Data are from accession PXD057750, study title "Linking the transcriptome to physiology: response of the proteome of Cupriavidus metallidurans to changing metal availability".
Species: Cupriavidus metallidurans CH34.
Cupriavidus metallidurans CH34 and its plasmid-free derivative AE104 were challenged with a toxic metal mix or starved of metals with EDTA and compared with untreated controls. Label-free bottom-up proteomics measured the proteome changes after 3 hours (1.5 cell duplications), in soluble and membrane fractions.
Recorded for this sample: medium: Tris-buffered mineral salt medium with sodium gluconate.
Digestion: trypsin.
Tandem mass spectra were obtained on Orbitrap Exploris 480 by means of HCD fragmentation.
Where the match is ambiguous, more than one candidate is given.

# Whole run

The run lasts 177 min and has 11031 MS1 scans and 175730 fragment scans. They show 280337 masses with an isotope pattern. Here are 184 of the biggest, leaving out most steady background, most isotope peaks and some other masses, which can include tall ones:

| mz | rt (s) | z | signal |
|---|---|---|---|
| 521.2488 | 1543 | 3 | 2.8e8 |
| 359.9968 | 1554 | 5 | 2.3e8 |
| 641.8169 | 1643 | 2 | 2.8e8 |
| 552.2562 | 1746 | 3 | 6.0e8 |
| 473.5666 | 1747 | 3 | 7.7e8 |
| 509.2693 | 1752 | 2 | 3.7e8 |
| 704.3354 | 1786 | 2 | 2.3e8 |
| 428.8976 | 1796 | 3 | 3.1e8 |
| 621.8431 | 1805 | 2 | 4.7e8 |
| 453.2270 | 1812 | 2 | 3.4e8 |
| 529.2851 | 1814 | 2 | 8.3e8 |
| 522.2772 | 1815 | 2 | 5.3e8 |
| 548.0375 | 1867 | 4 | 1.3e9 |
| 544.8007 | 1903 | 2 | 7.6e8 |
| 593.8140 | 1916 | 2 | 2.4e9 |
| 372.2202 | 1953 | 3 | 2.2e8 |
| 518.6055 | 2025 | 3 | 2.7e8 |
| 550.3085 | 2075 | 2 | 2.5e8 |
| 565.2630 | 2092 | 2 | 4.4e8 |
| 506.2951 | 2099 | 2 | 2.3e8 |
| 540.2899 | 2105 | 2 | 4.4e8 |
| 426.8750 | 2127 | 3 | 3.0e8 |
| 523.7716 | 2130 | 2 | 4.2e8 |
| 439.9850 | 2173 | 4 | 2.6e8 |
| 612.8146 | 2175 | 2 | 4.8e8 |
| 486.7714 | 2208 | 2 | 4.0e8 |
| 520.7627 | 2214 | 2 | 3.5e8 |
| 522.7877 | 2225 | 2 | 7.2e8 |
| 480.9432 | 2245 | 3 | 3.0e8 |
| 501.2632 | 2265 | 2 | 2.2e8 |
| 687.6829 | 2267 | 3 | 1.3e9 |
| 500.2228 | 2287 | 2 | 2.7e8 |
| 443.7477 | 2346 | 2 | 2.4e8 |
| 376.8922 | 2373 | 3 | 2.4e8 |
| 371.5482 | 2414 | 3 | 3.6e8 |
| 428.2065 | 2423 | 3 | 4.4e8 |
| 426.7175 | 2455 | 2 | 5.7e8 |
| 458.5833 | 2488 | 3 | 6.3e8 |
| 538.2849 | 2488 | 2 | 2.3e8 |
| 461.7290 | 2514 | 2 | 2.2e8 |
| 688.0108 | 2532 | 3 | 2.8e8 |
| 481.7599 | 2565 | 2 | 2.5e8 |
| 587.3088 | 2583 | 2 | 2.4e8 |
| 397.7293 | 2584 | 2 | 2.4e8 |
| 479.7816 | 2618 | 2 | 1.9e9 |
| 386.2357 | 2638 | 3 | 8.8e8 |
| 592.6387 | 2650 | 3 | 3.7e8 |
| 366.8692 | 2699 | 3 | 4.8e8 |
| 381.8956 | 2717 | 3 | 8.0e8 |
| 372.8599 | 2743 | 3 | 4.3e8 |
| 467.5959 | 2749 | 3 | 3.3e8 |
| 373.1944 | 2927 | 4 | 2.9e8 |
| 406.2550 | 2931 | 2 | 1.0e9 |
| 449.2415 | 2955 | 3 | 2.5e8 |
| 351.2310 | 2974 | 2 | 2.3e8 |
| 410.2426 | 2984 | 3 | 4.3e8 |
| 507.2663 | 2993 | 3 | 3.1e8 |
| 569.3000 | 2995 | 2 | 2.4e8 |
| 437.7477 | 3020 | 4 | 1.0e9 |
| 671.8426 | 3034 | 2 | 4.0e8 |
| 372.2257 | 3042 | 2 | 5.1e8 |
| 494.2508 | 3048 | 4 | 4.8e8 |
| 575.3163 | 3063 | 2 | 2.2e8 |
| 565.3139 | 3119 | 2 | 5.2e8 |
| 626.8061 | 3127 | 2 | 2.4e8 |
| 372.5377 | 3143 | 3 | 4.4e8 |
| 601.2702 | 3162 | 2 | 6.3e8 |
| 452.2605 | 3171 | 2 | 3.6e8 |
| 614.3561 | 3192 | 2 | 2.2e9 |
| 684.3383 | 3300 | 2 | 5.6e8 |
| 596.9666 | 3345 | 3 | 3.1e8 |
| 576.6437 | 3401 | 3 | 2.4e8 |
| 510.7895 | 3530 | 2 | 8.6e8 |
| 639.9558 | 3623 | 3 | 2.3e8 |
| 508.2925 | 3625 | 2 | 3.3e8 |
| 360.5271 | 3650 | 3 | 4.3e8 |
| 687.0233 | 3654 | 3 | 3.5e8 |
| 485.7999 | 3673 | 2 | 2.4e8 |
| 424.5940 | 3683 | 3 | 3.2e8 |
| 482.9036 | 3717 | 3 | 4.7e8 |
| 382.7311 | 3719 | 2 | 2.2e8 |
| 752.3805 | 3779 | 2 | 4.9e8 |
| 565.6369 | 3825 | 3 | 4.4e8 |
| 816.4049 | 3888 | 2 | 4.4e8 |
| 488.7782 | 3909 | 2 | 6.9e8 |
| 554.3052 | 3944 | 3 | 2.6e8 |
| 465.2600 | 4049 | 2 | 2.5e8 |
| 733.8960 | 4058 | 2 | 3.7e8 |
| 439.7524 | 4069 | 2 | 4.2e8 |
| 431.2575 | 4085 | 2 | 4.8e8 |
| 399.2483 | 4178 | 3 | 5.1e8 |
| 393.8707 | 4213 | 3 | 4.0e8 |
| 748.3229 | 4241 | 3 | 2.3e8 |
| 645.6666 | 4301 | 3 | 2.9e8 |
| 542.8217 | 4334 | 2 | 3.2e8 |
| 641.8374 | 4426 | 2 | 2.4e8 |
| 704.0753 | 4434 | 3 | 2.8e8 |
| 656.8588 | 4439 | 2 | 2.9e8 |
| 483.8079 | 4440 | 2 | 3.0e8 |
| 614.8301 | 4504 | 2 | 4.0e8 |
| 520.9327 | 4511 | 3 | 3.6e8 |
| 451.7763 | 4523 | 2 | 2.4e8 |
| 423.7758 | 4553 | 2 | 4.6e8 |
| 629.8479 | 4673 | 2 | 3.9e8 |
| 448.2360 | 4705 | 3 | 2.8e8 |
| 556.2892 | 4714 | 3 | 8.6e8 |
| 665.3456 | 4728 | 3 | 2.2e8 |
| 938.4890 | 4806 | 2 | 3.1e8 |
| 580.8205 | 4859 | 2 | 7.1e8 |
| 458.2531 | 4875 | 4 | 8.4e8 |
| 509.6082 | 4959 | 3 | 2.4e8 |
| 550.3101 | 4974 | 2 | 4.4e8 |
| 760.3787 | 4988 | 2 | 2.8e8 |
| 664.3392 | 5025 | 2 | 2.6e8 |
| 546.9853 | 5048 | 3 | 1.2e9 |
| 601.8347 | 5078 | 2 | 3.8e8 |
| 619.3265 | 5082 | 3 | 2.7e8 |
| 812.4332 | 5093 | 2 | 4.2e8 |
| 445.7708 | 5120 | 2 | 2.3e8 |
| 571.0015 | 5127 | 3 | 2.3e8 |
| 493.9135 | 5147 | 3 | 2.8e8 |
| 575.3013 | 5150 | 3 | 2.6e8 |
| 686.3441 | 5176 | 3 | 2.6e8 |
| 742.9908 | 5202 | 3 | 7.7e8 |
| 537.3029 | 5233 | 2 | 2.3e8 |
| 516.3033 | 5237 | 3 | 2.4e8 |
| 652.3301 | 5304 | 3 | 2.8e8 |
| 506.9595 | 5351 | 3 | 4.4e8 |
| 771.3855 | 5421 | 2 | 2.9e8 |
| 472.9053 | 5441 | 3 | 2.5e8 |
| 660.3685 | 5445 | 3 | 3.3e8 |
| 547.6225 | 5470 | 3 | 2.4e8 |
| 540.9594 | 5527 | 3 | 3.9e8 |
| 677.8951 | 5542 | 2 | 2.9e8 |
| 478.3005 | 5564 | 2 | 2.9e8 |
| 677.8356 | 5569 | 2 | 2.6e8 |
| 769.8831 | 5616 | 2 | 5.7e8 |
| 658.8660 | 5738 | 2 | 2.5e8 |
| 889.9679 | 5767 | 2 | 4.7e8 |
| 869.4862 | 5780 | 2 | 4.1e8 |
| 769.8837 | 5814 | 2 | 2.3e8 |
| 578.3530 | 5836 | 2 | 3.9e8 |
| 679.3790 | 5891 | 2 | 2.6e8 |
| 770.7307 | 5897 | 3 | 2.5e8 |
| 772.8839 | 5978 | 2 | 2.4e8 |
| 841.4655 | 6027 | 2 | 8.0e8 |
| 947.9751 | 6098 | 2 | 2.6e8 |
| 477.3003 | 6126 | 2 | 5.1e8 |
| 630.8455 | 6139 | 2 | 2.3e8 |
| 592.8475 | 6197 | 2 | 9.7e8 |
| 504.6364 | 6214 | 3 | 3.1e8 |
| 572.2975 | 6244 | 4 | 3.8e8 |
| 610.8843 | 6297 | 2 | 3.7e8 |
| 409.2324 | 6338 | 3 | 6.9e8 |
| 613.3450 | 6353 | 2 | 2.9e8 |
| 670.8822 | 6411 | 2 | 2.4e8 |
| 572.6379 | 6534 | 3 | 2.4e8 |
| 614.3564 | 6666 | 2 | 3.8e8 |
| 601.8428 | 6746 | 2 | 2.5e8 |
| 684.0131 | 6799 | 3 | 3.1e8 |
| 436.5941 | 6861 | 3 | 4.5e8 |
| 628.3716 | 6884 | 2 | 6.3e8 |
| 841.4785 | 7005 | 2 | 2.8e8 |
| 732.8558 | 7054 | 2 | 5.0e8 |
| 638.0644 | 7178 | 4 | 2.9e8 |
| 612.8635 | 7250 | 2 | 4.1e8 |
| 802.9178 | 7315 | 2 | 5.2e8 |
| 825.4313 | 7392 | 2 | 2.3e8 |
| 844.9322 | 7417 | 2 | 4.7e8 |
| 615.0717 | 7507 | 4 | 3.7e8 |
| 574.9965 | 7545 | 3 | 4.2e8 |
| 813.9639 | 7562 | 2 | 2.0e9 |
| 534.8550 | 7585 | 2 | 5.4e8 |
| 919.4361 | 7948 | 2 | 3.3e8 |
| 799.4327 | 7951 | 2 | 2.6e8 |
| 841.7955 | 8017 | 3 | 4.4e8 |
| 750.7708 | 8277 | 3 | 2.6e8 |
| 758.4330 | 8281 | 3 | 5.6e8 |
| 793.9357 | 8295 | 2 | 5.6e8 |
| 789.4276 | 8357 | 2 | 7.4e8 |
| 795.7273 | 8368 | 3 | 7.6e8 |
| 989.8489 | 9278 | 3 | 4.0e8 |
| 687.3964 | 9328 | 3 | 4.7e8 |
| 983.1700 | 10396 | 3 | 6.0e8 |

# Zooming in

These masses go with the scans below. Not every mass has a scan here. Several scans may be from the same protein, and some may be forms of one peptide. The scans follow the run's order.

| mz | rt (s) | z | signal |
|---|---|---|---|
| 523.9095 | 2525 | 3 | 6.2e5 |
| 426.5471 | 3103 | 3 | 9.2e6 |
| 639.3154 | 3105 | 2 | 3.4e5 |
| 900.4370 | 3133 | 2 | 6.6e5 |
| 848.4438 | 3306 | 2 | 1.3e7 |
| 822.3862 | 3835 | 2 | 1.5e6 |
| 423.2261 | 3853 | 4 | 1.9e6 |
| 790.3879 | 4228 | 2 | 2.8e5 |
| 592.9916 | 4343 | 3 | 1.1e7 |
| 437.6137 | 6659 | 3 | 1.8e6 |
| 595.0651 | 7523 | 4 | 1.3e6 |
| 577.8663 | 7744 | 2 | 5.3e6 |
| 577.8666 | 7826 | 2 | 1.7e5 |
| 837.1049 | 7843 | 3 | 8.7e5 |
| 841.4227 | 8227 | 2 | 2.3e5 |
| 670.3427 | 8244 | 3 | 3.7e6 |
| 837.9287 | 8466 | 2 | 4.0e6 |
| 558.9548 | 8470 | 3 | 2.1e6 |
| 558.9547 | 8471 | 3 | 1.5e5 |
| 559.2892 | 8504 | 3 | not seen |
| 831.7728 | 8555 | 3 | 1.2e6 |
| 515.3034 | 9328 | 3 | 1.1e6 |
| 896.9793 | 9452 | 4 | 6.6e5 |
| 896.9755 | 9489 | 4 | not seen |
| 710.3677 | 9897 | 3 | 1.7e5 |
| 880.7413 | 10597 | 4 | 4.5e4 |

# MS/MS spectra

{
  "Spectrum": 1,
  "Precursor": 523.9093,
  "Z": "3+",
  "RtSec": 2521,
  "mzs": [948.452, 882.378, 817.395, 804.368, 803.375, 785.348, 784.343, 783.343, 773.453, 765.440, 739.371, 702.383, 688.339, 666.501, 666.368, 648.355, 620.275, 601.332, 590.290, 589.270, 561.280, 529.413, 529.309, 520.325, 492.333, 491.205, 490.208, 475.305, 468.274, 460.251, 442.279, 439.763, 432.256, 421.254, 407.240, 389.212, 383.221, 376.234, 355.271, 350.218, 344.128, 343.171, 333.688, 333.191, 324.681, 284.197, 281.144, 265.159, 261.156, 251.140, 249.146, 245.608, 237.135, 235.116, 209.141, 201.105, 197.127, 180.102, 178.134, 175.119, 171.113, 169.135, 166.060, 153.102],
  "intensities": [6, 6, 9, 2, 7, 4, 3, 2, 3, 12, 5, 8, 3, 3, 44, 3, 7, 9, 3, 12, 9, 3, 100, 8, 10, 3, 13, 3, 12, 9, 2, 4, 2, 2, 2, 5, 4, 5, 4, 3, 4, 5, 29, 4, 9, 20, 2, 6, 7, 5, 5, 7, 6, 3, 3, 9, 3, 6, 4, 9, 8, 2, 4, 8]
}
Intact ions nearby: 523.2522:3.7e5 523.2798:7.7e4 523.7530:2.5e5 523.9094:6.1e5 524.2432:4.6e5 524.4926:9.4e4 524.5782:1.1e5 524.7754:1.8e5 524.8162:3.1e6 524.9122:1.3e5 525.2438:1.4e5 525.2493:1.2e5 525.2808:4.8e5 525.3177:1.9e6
Peak labels:
mz,ion
261.156,y3 +GGK
389.212,y5 +GA
460.251,y6 +A
620.275,y7 +C[Carbamidomethyl]
882.378,y9 +DF
343.171,b3 +RGE
490.208,b4 +M[Oxidation]
245.608,b4++
589.270,b5 +V
688.339,b6 +V
803.375,b7 +D
739.371,b7-CH4SO
785.348,b7-H2O
561.280,a5
Peptide call: RGEM[Oxidation]VVDFC[Carbamidomethyl]AGAGGK 0.99

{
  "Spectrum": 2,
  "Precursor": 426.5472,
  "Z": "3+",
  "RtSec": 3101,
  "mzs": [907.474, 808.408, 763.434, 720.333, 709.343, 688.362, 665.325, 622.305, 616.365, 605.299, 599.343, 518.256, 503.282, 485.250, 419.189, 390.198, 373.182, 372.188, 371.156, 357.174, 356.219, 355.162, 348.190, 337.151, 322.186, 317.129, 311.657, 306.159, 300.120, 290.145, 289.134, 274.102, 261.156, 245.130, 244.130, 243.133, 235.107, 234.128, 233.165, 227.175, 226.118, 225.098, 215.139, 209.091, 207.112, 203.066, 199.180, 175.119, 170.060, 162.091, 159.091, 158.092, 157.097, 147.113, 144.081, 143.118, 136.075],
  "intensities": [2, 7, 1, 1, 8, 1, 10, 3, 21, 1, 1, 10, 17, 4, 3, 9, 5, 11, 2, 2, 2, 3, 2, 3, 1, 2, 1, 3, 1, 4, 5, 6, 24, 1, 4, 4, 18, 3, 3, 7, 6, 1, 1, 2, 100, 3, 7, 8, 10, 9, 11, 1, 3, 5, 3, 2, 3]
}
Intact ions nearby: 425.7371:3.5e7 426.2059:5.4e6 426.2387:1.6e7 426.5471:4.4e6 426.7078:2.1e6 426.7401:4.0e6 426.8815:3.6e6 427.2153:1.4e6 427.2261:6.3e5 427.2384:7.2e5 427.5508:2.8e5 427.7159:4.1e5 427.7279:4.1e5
Peak labels:
mz,ion
175.119,y1 +R
322.186,y2 +F
485.250,y3 +Y
243.133,y3++
622.305,y4 +H
311.657,y4++
709.343,y5 +S
808.408,y6 +V
907.474,y7 +V
300.120,b3 +PSD
371.156,b4 +A
158.092,y1-NH3
157.097,a2
136.075,imm. Y
Peptide call: PSDAVVSHYFR 0.90

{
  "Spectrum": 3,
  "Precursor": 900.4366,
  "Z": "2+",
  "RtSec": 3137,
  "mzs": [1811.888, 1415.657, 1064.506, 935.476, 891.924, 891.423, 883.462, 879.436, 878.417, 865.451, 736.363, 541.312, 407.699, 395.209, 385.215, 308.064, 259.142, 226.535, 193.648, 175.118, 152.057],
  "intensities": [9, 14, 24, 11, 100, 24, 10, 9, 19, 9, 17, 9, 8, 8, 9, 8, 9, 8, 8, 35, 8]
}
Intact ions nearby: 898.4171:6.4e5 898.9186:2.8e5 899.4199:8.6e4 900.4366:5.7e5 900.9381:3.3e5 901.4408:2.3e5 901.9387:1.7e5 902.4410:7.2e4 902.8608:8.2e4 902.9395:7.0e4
Peak labels:
mz,ion
175.118,y1 +R
736.363,y8
1415.657,y14
385.215,b3 +RVE
935.476,b8
1064.506,b9 +E
259.142,y2-NH3
891.423,p-H2O++
891.924,p-NH3++
Peptide call: RVEFGQFAESGTGSATR 0.85

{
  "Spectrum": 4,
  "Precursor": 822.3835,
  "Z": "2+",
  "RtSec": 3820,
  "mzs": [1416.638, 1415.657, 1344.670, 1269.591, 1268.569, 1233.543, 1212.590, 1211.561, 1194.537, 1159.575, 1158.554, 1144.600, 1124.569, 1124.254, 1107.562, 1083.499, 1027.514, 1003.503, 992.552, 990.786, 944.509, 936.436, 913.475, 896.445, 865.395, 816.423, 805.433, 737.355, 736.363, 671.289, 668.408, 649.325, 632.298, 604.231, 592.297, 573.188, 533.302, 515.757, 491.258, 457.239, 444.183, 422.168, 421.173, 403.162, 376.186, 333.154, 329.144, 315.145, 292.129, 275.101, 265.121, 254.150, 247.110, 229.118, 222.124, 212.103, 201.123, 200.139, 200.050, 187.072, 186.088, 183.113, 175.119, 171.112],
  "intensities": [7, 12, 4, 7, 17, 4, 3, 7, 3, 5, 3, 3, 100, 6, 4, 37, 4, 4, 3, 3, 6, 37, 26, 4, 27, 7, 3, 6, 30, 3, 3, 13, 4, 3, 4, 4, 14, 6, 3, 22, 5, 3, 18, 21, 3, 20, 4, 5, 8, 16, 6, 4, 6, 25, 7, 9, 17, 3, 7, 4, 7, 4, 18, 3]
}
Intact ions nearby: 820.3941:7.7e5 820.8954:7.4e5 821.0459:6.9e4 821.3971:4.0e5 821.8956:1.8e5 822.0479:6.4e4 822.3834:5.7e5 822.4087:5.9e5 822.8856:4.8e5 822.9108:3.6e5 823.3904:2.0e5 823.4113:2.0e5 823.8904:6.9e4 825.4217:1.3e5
Against scan 3, this peptide measures about 156.11 Da lighter. The peaks in common include scan 3's y1, y8 and y14.
Peak labels:
mz,ion
175.119,y1 +R
491.258,y5
592.297,y6 +T
649.325,y7 +G
736.363,y8 +S
865.395,y9 +E
936.436,y10 +A
1083.499,y11 +F
1211.561,y12 +Q
1268.569,y13 +G
1415.657,y14 +F
229.118,b2 +VE
376.186,b3 +F
632.298,y7-NH3
1194.537,y12-NH3
201.123,a2
333.154,int(FGQ)
Peptide call: VEFGQFAESGTGSATR 0.99
Likely interfering peptide: EYQVPNPPADASSIR/2 at m/z 822.40, with b3 421.173, y5 533.302, y8 816.423, y9 913.475, y10 1027.514, y11 1124.569

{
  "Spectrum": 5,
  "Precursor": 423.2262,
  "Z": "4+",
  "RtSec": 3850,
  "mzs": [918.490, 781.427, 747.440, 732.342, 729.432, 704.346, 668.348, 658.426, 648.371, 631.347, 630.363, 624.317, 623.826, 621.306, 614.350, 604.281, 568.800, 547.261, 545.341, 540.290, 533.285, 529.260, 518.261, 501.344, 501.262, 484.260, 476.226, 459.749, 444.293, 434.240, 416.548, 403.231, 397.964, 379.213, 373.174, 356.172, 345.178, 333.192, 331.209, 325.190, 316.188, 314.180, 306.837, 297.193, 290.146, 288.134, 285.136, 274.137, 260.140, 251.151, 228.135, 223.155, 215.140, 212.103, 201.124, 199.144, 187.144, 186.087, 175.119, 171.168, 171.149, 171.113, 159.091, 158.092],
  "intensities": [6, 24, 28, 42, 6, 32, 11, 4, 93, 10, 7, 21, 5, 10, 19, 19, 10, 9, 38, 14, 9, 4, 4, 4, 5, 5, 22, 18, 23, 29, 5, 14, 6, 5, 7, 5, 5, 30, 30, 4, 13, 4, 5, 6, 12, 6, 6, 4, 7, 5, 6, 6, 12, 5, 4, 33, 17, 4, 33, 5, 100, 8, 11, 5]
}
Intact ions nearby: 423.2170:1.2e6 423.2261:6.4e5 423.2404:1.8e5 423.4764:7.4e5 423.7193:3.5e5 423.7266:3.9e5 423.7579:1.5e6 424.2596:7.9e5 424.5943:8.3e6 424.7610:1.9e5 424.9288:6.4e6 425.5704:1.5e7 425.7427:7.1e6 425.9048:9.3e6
Peak labels:
mz,ion
175.119,y1 +R
290.146,y2 +D
403.231,y3 +I
540.290,y4 +H
668.348,y5 +Q
781.427,y6 +L
918.490,y7 +H
459.749,y7++
306.837,y7+++
533.285,y8++ +F
568.800,y9++ +A
397.964,y14++++
158.092,y1-NH3
623.826,y10-H2O++
624.317,y10-NH3++
171.113,a2
228.135,a3
212.103,int(PGG)
325.190,int(PGGL)
356.172,int(AFH)
Peptide call: TPGGLQAFHLQHIDR 0.99

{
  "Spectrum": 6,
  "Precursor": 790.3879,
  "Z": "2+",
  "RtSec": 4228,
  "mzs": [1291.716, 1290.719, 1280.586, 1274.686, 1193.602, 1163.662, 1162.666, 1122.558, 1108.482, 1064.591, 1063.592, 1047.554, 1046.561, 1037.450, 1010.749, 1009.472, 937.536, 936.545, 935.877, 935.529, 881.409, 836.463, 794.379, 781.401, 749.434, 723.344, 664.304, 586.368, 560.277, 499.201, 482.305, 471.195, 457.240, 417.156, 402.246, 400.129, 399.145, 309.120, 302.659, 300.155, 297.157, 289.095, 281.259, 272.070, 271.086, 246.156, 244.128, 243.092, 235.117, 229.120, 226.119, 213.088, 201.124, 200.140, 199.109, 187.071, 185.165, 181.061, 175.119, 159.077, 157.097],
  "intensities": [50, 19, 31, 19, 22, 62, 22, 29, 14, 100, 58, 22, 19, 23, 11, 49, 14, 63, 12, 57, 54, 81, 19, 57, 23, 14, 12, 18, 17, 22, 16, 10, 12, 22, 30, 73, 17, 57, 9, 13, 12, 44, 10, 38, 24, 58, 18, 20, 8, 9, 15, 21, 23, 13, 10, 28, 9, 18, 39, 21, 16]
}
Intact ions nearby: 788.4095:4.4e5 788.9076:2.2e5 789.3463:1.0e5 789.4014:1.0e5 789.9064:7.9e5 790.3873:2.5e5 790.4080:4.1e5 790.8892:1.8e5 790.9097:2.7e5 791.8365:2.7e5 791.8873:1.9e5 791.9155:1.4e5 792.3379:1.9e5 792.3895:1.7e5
Peak labels:
mz,ion
175.119,y1 +R
246.156,y2 +A
560.277,y5 +AQD
723.344,y6 +Y
794.379,y7 +A
881.409,y8 +S
1009.472,y9 +Q
1122.558,y10 +L
1193.602,y11 +A
187.071,b2 +GE
300.155,b3 +L
159.077,a2
Peptide call: GELSALQSAYAQDAR 0.99

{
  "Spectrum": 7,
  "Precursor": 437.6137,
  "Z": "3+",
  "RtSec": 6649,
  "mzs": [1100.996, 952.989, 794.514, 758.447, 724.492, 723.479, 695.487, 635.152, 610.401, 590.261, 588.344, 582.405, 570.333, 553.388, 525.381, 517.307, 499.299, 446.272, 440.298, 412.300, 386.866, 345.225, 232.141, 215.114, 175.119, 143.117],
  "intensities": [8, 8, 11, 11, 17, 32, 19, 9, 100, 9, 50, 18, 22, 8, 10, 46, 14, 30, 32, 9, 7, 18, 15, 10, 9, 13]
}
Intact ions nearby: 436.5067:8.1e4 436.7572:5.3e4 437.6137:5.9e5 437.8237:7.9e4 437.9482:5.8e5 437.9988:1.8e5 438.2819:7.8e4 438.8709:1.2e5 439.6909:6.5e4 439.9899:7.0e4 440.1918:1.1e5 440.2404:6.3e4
Peak labels:
mz,ion
175.119,y1 +R
232.141,y2 +G
345.225,y3 +L
446.272,y4 +T
517.307,y5 +A
588.344,y6 +A
758.447,y8 +GL
440.298,b4
553.388,b5 +L
610.401,b6 +G
723.479,b7 +L
794.514,b8 +A
215.114,y2-NH3
499.299,y5-H2O
570.333,y6-H2O
412.300,a4
582.405,a6
695.487,a7
Peptide call: RLGLLGLAATLGR 0.99

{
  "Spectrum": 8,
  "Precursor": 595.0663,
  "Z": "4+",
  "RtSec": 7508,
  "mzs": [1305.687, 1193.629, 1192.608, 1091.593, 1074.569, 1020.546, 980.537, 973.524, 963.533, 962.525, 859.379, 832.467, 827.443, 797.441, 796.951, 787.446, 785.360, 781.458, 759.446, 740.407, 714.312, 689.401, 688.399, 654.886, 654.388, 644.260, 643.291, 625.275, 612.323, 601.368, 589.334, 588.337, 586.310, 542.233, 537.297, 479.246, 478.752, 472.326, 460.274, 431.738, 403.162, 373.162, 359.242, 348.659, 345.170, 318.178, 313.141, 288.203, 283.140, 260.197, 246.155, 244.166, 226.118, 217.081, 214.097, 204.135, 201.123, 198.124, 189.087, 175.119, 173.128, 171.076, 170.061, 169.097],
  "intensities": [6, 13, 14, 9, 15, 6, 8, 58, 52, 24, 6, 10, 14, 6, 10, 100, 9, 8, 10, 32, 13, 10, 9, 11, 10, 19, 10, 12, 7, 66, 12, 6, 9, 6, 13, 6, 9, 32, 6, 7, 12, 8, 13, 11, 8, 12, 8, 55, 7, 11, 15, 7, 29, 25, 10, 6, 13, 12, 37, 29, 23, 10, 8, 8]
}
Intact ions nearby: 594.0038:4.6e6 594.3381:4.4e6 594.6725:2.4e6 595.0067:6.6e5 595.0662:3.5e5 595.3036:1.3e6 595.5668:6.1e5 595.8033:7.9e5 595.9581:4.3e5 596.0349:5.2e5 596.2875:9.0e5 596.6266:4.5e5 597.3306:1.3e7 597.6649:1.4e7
Peak labels:
mz,ion
175.119,y1 +R
288.203,y2 +L
781.458,y7
654.388,y11++
740.407,y13++ +GD
796.951,y14++ +L
832.467,y15++ +A
542.233,b5
643.291,b6 +T
714.312,b7 +A
785.360,b8 +A
460.274,y8-H2O++
625.275,b6-H2O
313.141,b6-H2O++
348.659,b7-H2O++
654.886,y11++ iso1
Peptide call: HGEAFTAALGDAWLRPAPLDLR 0.90
Likely interfering peptide: SEWWELLAR/2 at m/z 595.30, with b2 217.081, y2 246.155, y3 359.242, b3 403.162, y4 472.326, y5 601.368, y6 787.446, y7 973.524

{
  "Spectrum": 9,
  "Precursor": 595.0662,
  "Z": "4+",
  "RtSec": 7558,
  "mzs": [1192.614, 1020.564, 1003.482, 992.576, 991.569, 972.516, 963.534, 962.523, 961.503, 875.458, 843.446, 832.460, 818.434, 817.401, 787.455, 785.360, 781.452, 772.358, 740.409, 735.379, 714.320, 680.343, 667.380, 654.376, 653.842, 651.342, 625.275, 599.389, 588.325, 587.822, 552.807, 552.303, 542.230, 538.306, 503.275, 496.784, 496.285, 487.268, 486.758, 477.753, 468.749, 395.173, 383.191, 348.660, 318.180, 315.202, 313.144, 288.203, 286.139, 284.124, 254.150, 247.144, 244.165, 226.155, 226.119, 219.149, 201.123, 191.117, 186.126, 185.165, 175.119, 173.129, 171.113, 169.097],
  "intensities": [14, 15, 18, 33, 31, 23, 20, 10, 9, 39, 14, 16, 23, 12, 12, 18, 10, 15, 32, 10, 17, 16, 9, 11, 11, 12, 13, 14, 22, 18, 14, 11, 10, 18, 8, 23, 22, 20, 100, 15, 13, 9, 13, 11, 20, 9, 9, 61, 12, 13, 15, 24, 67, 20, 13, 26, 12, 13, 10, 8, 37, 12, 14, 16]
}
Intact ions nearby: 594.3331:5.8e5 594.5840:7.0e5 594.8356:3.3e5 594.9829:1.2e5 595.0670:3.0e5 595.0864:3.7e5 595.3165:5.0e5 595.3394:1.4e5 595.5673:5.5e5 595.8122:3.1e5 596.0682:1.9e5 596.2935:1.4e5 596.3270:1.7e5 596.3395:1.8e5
Same precursor as scan 8. The peaks in common include that scan's b7, b8, y1, y2, y7, y11++, y13++ and y15++.
Peak labels:
mz,ion
175.119,y1 +R
288.203,y2 +L
781.452,y7
654.376,y11++
740.409,y13++ +GD
832.460,y15++ +AL
395.173,b4
542.230,b5 +F
714.320,b7 +TA
785.360,b8 +A
667.380,y6-NH3
625.275,b6-H2O
313.144,b6-H2O++
348.660,b7-H2O++
286.139,int(LGD)
Peptide call: HGEAFTAALGDAWLRPAPLDLR 0.90

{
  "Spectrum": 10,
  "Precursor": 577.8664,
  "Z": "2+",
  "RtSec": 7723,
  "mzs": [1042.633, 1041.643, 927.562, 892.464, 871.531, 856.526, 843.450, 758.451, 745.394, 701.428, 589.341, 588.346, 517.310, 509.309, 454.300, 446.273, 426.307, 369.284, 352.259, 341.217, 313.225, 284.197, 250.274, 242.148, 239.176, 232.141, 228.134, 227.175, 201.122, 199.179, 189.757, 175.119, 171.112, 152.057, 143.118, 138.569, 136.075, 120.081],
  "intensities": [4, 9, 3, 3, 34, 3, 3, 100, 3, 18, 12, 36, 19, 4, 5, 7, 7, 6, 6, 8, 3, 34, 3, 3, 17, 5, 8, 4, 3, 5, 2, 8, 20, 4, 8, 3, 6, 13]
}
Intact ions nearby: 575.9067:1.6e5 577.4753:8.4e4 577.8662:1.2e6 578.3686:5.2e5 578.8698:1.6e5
Relative to scan 7, this peptide measures about 156.10 Da lighter. Recurring here: that scan's y1, y2, y4, y5, y6 and y8. Moved by the same mass: scan 7's b4 to 284.197 (b3 here), b6 to 454.300 (b5 here).
Peak labels:
mz,ion
175.119,y1 +R
232.141,y2 +G
446.273,y4 +TL
517.310,y5 +A
588.346,y6 +A
701.428,y7 +L
758.451,y8 +G
871.531,y9 +L
1041.643,y11 +GL
171.112,b2 +LG
284.197,b3 +L
454.300,b5 +LG
143.118,a2
426.307,a5
199.179,int(LL-CO)
227.175,int(LL)
242.148,int(GLA)
341.217,int(GLLG)
Peptide call: LGLLGLAATLGR 0.99

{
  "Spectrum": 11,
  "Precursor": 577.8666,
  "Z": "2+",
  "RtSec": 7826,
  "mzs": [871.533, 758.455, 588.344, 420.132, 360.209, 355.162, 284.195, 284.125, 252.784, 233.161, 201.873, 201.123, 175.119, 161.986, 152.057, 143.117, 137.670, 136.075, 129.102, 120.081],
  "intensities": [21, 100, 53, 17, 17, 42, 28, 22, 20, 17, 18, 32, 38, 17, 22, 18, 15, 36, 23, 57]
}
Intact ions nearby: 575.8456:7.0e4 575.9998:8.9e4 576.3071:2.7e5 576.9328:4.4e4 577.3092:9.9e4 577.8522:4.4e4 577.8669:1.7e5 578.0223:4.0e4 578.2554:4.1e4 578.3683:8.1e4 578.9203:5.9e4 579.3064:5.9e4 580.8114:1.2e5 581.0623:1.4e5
The same precursor as scan 10, but 2 min later. The peaks in common include scan 10's b3, y1, y6, y8 and y9.
Peak labels:
mz,ion
175.119,y1 +R
588.344,y6
758.455,y8 +GL
871.533,y9 +L
284.195,b3 +LGL
143.117,a2
Peptide call: LGLLGLAATLGR 0.90

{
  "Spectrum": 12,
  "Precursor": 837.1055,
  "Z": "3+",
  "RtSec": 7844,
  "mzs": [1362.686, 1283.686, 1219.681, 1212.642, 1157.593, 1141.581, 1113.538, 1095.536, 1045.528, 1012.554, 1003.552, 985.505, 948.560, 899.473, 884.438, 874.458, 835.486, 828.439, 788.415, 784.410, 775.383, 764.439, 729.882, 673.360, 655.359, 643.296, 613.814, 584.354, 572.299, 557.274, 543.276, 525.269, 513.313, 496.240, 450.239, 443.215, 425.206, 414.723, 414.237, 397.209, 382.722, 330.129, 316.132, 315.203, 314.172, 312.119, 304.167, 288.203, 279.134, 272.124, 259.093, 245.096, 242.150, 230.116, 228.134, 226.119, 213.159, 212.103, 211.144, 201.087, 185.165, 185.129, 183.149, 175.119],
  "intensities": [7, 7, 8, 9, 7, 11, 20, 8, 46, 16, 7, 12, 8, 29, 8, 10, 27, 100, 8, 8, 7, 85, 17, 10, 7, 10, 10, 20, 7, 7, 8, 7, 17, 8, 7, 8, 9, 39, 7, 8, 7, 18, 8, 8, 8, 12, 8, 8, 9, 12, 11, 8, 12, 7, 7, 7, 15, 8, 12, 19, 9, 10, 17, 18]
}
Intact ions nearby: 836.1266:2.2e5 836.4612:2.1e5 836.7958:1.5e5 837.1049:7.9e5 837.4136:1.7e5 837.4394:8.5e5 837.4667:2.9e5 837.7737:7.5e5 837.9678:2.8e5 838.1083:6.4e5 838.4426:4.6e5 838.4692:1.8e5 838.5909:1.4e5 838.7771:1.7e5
Peak labels:
mz,ion
175.119,y1 +R
288.203,y2 +I
513.313,y5 +PAG
584.354,y6 +A
828.439,y8 +PM[Oxidation]
414.723,y8++
899.473,y9 +A
450.239,y9++
1012.554,y10 +L
1141.581,y11 +E
1212.642,y12 +A
1283.686,y13 +A
259.093,b2 +EE
330.129,b3 +A
443.215,b4 +L
643.296,b6 +AE
884.438,b8 +LQ
1113.538,b11 +TAG
764.439,y8-CH4SO
382.722,y8-CH4SO++
948.560,y10-CH4SO
1219.681,y13-CH4SO
312.119,b3-H2O
425.206,b4-H2O
496.240,b5-H2O
1095.536,b11-H2O
185.129,int(AL)
201.087,int(EA)
212.103,int(QT-H2O)
226.119,int(PAG)
230.116,int(QT)
242.150,int(LQ)
245.096,int(PM[Oxidation])
272.124,int(AAE)
314.172,int(EAL)
316.132,int(APM[Oxidation])
414.237,int(LQTA)
Peptide call: EEALAELQTAGIAAELAPM[Oxidation]APAGIR 0.99

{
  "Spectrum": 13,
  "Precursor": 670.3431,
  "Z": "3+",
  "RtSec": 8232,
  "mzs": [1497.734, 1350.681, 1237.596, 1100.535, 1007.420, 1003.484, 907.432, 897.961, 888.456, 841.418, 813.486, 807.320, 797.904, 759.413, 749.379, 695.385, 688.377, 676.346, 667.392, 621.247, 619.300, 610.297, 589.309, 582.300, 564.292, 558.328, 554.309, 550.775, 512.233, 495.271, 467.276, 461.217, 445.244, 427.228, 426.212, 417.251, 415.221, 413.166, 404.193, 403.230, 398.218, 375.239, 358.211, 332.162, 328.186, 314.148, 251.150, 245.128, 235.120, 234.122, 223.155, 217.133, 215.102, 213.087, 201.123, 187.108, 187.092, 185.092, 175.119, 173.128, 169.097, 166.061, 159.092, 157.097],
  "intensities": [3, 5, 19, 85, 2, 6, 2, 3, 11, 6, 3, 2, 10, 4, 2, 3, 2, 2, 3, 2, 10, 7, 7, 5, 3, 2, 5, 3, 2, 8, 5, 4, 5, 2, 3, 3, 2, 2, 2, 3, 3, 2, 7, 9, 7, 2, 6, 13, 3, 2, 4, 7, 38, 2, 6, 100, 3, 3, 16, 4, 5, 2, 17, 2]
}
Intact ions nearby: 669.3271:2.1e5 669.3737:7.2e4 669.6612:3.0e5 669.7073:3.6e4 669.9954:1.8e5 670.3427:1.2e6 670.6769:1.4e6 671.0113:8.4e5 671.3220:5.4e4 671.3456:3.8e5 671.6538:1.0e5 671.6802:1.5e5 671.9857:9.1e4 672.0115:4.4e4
Peak labels:
mz,ion
175.119,y1 +R
403.230,y3 +LD
589.309,y4 +W
688.377,y5 +V
759.413,y6 +A
888.456,y7 +E
1003.484,y8 +D
1100.535,y9 +P
550.775,y9++
1237.596,y10 +H
619.300,y10++
1350.681,y11 +L
1497.734,y12 +F
749.379,y12++
797.904,y13++ +P
841.418,y14++ +S
897.961,y15++ +L
215.102,b2 +DV
328.186,b3 +L
415.221,b4 +S
610.297,y10-H2O++
187.108,a2
157.097,int(SP-CO)
173.128,int(LS-CO)
185.092,int(SP)
201.123,int(LS)
213.087,int(PD)
217.133,int(PF-CO)
223.155,int(LH-CO)
235.120,int(HP)
245.128,int(PF)
251.150,int(LH)
314.148,int(SPF-H2O)
332.162,int(SPF)
358.211,int(PFL)
398.218,int(FLH)
413.166,int(PDEA)
445.244,int(LSPF)
495.271,int(PFLH)
512.233,int(PDEAV)
159.092,imm. W
Peptide call: DVLSPFLHPDEAVWLDR 0.99

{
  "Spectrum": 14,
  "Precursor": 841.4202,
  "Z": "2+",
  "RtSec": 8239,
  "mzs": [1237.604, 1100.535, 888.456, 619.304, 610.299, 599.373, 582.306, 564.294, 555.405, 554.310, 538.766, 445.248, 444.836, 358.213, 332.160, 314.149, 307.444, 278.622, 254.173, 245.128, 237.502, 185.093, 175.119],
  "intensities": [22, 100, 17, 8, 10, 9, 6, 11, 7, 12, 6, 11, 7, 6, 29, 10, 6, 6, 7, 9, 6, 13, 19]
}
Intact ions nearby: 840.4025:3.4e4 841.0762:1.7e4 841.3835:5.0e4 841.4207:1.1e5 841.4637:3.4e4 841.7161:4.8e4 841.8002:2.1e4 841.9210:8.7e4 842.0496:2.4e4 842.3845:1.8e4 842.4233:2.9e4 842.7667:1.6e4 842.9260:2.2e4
Relative to scan 13, the neutral mass is about 327.18 Da lighter. The peaks in common include that scan's y1, y7, y9, y10 and y10++.
Peak labels:
mz,ion
175.119,y1 +R
888.456,y7
1100.535,y9 +PD
1237.604,y10 +H
619.304,y10++
185.093,b2 +SP
332.160,b3 +F
445.248,b4 +L
582.306,b5 +H
610.299,y10-H2O++
314.149,b3-H2O
564.294,b5-H2O
554.310,a5
245.128,int(PF)
358.213,int(PFL)
Peptide call: SPFLHPDEAVWLDR 0.90

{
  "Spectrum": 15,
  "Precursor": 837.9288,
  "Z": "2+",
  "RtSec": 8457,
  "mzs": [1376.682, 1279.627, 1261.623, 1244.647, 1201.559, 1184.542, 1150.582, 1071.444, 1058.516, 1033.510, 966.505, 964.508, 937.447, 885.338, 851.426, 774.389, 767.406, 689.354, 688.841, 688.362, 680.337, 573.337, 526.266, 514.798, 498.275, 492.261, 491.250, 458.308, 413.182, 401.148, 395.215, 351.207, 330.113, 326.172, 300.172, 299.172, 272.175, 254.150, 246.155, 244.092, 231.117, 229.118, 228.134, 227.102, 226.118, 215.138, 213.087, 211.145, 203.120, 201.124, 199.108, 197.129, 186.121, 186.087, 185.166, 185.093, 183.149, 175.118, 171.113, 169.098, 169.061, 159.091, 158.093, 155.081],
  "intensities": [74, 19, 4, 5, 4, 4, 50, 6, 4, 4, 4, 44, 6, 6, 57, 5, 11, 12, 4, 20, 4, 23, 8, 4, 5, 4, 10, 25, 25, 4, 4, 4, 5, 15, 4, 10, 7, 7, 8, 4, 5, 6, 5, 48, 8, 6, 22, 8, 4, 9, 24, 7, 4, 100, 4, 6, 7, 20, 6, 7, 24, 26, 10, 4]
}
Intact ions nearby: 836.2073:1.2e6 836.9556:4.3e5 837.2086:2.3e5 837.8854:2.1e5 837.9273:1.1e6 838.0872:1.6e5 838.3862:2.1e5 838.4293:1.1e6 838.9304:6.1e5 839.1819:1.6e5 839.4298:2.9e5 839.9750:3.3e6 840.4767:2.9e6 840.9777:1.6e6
Peak labels:
mz,ion
175.118,y1 +R
246.155,y2 +A
458.308,y4 +LV
573.337,y5 +D
688.362,y6 +D
851.426,y7 +Y
964.508,y8 +L
1150.582,y9 +W
1279.627,y10 +E
1376.682,y11 +P
688.841,y11++
186.087,b2 +AN
299.172,b3 +L
1261.623,y10-H2O
680.337,y11-NH3++
169.061,b2-NH3
158.093,a2
171.113,int(VA)
183.149,int(LP-CO)
199.108,int(PE-CO)
201.124,int(DL-CO)
211.145,int(LP)
227.102,int(PE)
228.134,int(NL)
229.118,int(DL)
272.175,int(WL-CO)
300.172,int(WL)
413.182,int(PEW)
526.266,int(LPEW)
159.091,imm. W
Peptide call: ANLPEWLYDDLVAR 0.99

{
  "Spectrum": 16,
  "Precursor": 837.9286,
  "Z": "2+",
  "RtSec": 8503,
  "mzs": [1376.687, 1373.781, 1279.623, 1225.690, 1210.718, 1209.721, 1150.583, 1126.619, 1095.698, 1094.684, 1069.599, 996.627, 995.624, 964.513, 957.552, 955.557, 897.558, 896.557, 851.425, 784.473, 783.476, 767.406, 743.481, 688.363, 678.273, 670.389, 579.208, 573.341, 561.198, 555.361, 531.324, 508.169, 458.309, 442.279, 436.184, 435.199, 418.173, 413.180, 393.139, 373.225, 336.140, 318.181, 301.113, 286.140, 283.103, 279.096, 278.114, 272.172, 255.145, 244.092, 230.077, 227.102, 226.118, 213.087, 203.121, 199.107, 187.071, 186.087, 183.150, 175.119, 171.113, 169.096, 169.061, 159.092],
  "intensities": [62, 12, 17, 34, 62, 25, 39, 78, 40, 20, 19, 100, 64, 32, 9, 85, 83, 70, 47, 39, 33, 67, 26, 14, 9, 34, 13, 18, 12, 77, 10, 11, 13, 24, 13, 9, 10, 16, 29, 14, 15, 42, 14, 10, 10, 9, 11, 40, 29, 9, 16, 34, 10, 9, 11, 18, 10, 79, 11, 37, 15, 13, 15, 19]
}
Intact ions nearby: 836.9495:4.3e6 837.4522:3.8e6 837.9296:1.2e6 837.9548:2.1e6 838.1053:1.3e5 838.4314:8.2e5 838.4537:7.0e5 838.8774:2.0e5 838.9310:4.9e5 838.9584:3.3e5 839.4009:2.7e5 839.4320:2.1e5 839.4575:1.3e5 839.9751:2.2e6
Same precursor as scan 15. Recurring here: scan 15's y4, y5, y6, y7, y8, y9, y10 and y11.
Peak labels:
mz,ion
175.119,y1 +R
458.309,y4 +LVA
573.341,y5 +D
688.363,y6 +D
851.425,y7 +Y
964.513,y8 +L
1150.583,y9 +W
1279.623,y10 +E
1376.687,y11 +P
186.087,b2 +AN
169.061,b2-NH3
413.180,int(PEW)
159.092,imm. W
Peptide call: ANLPEWLYDDLVAR 0.99
Likely interfering peptide: ADGGYDVVLLDLGLPR/2 at m/z 836.95, with b2 187.071, b3 244.092, y2 272.172, b4 301.113, y4 442.279, y5 555.361, b6 579.208, y6 670.389, b7 678.273, y7 783.476, y8 896.557, y9 995.624, y11 1209.721

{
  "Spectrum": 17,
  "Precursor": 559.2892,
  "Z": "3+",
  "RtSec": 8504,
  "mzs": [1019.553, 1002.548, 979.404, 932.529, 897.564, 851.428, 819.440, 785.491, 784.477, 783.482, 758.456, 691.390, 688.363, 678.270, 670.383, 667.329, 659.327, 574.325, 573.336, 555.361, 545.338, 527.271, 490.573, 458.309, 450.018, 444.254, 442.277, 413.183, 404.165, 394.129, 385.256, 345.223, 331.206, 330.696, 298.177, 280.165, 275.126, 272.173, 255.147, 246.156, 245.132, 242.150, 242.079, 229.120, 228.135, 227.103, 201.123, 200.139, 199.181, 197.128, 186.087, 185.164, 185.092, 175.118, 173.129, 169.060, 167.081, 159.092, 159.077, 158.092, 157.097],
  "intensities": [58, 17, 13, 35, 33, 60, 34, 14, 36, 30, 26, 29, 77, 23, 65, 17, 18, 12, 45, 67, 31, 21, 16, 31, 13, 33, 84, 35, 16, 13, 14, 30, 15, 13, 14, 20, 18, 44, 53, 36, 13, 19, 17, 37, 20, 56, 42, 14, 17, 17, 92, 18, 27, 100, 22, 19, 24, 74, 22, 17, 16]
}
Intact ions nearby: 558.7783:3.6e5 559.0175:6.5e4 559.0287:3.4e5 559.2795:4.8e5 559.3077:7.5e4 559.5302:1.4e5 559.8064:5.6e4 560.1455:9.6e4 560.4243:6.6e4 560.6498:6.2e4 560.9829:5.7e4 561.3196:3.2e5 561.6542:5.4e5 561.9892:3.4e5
Peak labels:
mz,ion
175.118,y1 +R
246.156,y2 +A
345.223,y3 +V
458.309,y4 +L
573.336,y5 +D
688.363,y6 +D
851.428,y7 +Y
186.087,b2 +AN
169.060,b2-NH3
158.092,a2
413.183,int(PEW)
159.092,imm. W
Peptide call: ANLPEWLYDDLVAR via the M+1 peak 0.99

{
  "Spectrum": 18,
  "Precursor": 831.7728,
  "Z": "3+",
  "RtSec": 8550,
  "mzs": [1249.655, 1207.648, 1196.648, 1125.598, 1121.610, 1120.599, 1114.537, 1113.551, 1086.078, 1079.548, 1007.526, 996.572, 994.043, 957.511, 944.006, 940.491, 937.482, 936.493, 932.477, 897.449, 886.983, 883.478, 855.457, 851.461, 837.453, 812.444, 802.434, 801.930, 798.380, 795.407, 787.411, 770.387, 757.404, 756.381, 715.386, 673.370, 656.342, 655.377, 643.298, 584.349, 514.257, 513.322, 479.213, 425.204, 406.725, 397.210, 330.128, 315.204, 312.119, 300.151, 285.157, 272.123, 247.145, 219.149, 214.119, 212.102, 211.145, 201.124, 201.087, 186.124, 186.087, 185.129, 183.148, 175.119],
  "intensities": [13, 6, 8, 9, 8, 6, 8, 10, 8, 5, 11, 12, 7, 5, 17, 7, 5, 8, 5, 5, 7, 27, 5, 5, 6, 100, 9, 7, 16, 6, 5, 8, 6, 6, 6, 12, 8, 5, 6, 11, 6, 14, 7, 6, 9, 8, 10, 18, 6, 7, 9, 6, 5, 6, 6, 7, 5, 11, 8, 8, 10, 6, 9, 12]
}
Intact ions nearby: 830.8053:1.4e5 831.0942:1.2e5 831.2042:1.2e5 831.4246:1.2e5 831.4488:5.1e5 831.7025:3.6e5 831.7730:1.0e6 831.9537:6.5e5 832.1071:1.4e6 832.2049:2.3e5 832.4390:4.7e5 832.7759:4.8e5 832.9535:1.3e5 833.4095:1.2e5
Against scan 12, this peptide measures about 16.00 Da lighter. Shared peaks include scan 12's b3, b6, b11, y1, y5 and y6. Moved by the same mass, divided by the ion's charge: that scan's y8 to 812.444, y8++ to 406.725, y9 to 883.478, y10 to 996.572, y11 to 1125.598.
Peak labels:
mz,ion
175.119,y1 +R
513.322,y5
584.349,y6 +A
715.386,y7 +M
812.444,y8 +P
406.725,y8++
883.478,y9 +A
996.572,y10 +L
1125.598,y11 +E
1196.648,y12 +A
330.128,b3 +EEA
514.257,b5 +LA
643.298,b6 +E
756.381,b7 +L
1113.551,b11
795.407,y8-NH3
1249.655,y13-H2O
312.119,b3-H2O
425.204,b4-H2O
185.129,int(AL)
201.087,int(EA)
272.123,int(AAE)
Peptide call: EEALAELQTAGIAAELAPMAPAGIR 0.99

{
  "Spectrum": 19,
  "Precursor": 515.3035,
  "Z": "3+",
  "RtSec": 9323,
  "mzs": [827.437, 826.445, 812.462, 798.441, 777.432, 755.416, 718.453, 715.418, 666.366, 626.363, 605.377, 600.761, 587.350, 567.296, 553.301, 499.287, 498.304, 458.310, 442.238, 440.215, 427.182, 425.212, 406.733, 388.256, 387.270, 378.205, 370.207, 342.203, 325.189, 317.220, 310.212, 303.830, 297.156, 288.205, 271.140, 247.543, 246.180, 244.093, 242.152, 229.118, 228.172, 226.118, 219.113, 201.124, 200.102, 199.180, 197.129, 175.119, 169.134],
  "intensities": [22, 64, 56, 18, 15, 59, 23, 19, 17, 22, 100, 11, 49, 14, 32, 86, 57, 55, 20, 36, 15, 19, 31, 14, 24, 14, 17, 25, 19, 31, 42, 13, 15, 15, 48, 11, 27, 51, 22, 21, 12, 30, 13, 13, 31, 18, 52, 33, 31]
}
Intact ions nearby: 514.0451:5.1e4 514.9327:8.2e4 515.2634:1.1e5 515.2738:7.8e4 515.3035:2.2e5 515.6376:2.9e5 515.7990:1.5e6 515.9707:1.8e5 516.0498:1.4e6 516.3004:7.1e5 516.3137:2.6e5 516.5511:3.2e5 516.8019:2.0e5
Peak labels:
mz,ion
175.119,y1 +R
288.205,y2 +L
387.270,y3 +V
458.310,y4 +A
605.377,y5 +F
718.453,y6 +I
442.238,b4
626.363,b6 +IA
755.416,b7 +E
378.205,b7++
826.445,b8 +A
425.212,b4-NH3
Peptide call: DRGIIAEAIFAVLR 0.99

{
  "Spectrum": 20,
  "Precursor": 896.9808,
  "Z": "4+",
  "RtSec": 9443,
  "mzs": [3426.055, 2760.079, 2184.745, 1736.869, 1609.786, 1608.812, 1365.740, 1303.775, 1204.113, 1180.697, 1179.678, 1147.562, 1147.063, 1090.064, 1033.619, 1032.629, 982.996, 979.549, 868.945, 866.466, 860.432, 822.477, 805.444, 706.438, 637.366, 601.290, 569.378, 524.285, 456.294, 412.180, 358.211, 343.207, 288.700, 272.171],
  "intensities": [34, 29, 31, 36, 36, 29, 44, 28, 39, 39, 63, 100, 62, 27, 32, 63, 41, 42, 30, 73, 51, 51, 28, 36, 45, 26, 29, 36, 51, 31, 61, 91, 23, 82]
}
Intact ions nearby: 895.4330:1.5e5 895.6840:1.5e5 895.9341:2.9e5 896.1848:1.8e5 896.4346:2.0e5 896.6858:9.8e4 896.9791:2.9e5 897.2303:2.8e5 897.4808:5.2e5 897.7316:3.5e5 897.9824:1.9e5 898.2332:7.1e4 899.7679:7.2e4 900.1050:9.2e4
Peak labels:
mz,ion
272.171,y2 +PR
343.207,y3 +A
456.294,y4 +L
569.378,y5 +L
706.438,y6 +H
866.466,y7 +C[Carbamidomethyl]
979.549,y8 +L
1608.812,y14
1736.869,y15 +Q
868.945,y15++
982.996,y17++ +EV
1147.063,y21++
822.477,b8
1032.629,b10 +PL
1179.678,b11 +F
860.432,y15-NH3++
805.444,b8-NH3
358.211,int(PLF)
524.285,int(PALNQ)
637.366,int(PALNQL)
1147.562,y21++ iso1
Peptide call: GKPALNQLPLFIN[Deamidated]GGVEVQDEGSQLLC[Carbamidomethyl]HLLAPR 0.80 or GKPALNQLPLFINGGVEVQDEGSQLLC[Carbamidomethyl]HLLAPR via the M+1 peak 0.10

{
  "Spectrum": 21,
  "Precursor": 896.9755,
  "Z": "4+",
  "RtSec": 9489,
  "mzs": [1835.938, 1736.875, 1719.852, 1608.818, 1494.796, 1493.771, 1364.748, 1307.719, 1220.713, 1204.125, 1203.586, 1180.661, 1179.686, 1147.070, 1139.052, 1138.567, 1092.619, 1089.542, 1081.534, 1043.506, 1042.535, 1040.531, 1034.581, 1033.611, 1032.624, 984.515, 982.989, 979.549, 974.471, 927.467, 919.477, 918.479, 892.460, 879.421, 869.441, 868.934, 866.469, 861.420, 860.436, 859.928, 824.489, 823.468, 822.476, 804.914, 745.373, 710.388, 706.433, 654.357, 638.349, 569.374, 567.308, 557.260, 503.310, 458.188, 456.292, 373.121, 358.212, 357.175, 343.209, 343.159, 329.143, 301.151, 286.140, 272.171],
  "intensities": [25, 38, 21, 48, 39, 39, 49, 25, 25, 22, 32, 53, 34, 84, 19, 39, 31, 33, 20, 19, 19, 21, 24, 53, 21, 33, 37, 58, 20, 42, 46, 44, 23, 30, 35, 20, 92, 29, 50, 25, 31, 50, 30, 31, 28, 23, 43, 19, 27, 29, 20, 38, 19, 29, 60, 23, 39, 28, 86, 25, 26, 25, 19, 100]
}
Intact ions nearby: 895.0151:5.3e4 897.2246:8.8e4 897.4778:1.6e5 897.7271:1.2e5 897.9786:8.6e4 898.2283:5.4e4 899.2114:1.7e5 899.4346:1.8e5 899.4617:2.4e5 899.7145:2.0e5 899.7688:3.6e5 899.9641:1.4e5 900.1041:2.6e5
Peak labels:
mz,ion
272.171,y2 +PR
343.209,y3 +A
456.292,y4 +L
569.374,y5 +L
706.433,y6 +H
866.469,y7 +C[Carbamidomethyl]
979.549,y8 +L
1092.619,y9 +L
1220.713,y10 +Q
1307.719,y11 +S
654.357,y11++
1364.748,y12 +G
1493.771,y13 +E
1608.818,y14 +D
804.914,y14++
1736.875,y15 +Q
868.934,y15++
1835.938,y16 +V
918.479,y16++
982.989,y17++ +E
1089.542,y20++ +GGV
710.388,b7
823.468,b8 +L
1033.611,b10 +PL
1180.661,b11 +F
1719.852,y15-NH3
859.928,y15-H2O++
860.436,y15-NH3++
974.471,y17-NH3++
892.460,p-H2O++++
286.140,int(GVE)
343.159,int(VQD)
357.175,int(LN[Deamidated]Q)
358.212,int(PLF)
638.349,int(PALN[Deamidated]QL)
869.441,y15++ iso1
Peptide call: GKPALN[Deamidated]QLPLFINGGVEVQDEGSQLLC[Carbamidomethyl]HLLAPR 0.45 or GKPALNQLPLFIN[Deamidated]GGVEVQDEGSQLLC[Carbamidomethyl]HLLAPR 0.30 or GKPALNQ[Deamidated]LPLFINGGVEVQDEGSQLLC[Carbamidomethyl]HLLAPR 0.15

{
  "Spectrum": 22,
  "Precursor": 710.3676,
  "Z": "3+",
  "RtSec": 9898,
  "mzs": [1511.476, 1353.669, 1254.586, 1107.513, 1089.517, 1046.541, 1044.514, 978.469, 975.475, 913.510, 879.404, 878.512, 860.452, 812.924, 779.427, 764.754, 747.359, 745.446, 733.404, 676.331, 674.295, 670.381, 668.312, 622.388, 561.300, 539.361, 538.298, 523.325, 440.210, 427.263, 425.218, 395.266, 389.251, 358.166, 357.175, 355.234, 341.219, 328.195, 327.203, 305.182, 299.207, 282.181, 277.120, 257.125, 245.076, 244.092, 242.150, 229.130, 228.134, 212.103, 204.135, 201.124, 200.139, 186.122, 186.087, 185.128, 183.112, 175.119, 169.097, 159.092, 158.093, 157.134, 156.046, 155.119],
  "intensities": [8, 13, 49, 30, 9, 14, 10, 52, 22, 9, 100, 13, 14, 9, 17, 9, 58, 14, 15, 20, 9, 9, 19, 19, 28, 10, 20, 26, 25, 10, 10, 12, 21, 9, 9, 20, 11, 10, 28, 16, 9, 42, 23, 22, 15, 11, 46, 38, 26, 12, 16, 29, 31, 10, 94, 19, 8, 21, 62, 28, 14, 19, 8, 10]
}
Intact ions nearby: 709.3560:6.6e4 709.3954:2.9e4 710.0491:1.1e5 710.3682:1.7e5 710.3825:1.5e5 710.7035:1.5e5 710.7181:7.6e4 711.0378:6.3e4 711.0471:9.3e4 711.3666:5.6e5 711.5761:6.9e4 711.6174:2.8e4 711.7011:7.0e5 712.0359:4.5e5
Peak labels:
mz,ion
175.119,y1 +R
389.251,y3 +LT
561.300,y5 +GD
676.331,y6 +D
747.359,y7 +A
860.452,y8 +I
975.475,y9 +D
185.128,b2 +AI
539.361,b5 +LQL
158.093,y1-NH3
186.122,y3-H2O++
157.134,a2
Peptide call: AILQLMNELQDIADGDLTR 0.99

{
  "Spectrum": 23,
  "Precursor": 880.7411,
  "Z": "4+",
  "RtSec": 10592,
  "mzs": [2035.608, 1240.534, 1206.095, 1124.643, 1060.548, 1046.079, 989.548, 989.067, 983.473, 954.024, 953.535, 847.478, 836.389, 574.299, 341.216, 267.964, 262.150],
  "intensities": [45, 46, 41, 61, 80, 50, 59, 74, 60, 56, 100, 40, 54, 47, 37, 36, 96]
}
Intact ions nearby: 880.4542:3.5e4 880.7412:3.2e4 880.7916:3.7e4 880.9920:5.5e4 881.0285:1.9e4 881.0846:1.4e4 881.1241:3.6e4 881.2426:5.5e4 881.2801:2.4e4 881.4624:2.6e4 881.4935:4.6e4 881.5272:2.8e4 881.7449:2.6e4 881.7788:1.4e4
Peak labels:
mz,ion
262.150,y2 +SR
953.535,y17++
989.067,y18++ +A
1124.643,y21++ +SAL
1060.548,b9
Peptide call: FRPWTLGAMVISALATLLC[Carbamidomethyl]LAGLAALYLRDSR 0.60

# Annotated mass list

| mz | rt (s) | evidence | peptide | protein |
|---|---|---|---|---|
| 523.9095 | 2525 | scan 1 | RGEM[Oxidation]VVDFC[Carbamidomethyl]AGAGGK | sun1 |
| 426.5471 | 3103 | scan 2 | PSDAVVSHYFR | sun1 |
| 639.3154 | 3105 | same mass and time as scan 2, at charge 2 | PSDAVVSHYFR | sun1 |
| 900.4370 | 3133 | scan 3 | RVEFGQFAESGTGSATR | sun1 |
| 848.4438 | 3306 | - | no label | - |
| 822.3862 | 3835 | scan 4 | VEFGQFAESGTGSATR | sun1 |
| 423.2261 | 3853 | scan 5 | TPGGLQAFHLQHIDR | sun1 |
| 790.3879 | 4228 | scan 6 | GELSALQSAYAQDAR | pilJ |
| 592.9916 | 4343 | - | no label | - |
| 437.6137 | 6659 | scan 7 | RLGLLGLAATLGR | sun1 |
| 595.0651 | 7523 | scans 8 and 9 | HGEAFTAALGDAWLRPAPLDLR | sun1 |
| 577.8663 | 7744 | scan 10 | LGLLGLAATLGR | sun1 |
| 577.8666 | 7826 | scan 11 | LGLLGLAATLGR | sun1 |
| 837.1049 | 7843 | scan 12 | EEALAELQTAGIAAELAPM[Oxidation]APAGIR | sun1 |
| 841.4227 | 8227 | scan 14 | SPFLHPDEAVWLDR | sun1 |
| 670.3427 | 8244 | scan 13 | DVLSPFLHPDEAVWLDR | sun1 |
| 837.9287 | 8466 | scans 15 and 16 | ANLPEWLYDDLVAR | sun1 |
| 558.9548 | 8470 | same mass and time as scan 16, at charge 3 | ANLPEWLYDDLVAR | sun1 |
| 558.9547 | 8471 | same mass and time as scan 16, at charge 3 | ANLPEWLYDDLVAR | sun1 |
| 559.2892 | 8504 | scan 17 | ANLPEWLYDDLVAR via the M+1 peak | sun1 |
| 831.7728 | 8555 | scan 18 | EEALAELQTAGIAAELAPMAPAGIR | sun1 |
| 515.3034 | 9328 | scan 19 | DRGIIAEAIFAVLR | sun1 |
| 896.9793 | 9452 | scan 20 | GKPALNQLPLFIN[Deamidated]GGVEVQDEGSQLLC[Carbamidomethyl]HLLAPR (uncertain) | sun1 |
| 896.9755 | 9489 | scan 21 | GKPALN[Deamidated]QLPLFINGGVEVQDEGSQLLC[Carbamidomethyl]HLLAPR (uncertain) | sun1 |
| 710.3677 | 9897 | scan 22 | AILQLMNELQDIADGDLTR | pilJ |
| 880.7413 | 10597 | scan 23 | FRPWTLGAMVISALATLLC[Carbamidomethyl]LAGLAALYLRDSR (uncertain) | pilJ, if the peptide is right |

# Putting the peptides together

- Scans 1, 2, 3, 4, 5, 7, 8, 9, 10, 11, 12, 13, 14, 15, 16, 17, 18, 19, 20 and 21: 14 peptides of tRNA and rRNA cytosine-C5-methylase (sun1, Q1LJC6). These scans cover residues 42-56, 67-77, 86-99, 101-147, 162-197, 206-230 and 233-280 of its 466 residues.
- Scans 6 and 22: 2 peptides of Type IV pilus transmembrane protein PilJ (pilJ, Q1LQL8). These scans cover residues 333-347 and 409-427 of its 733 residues. Scan 23 may belong here too.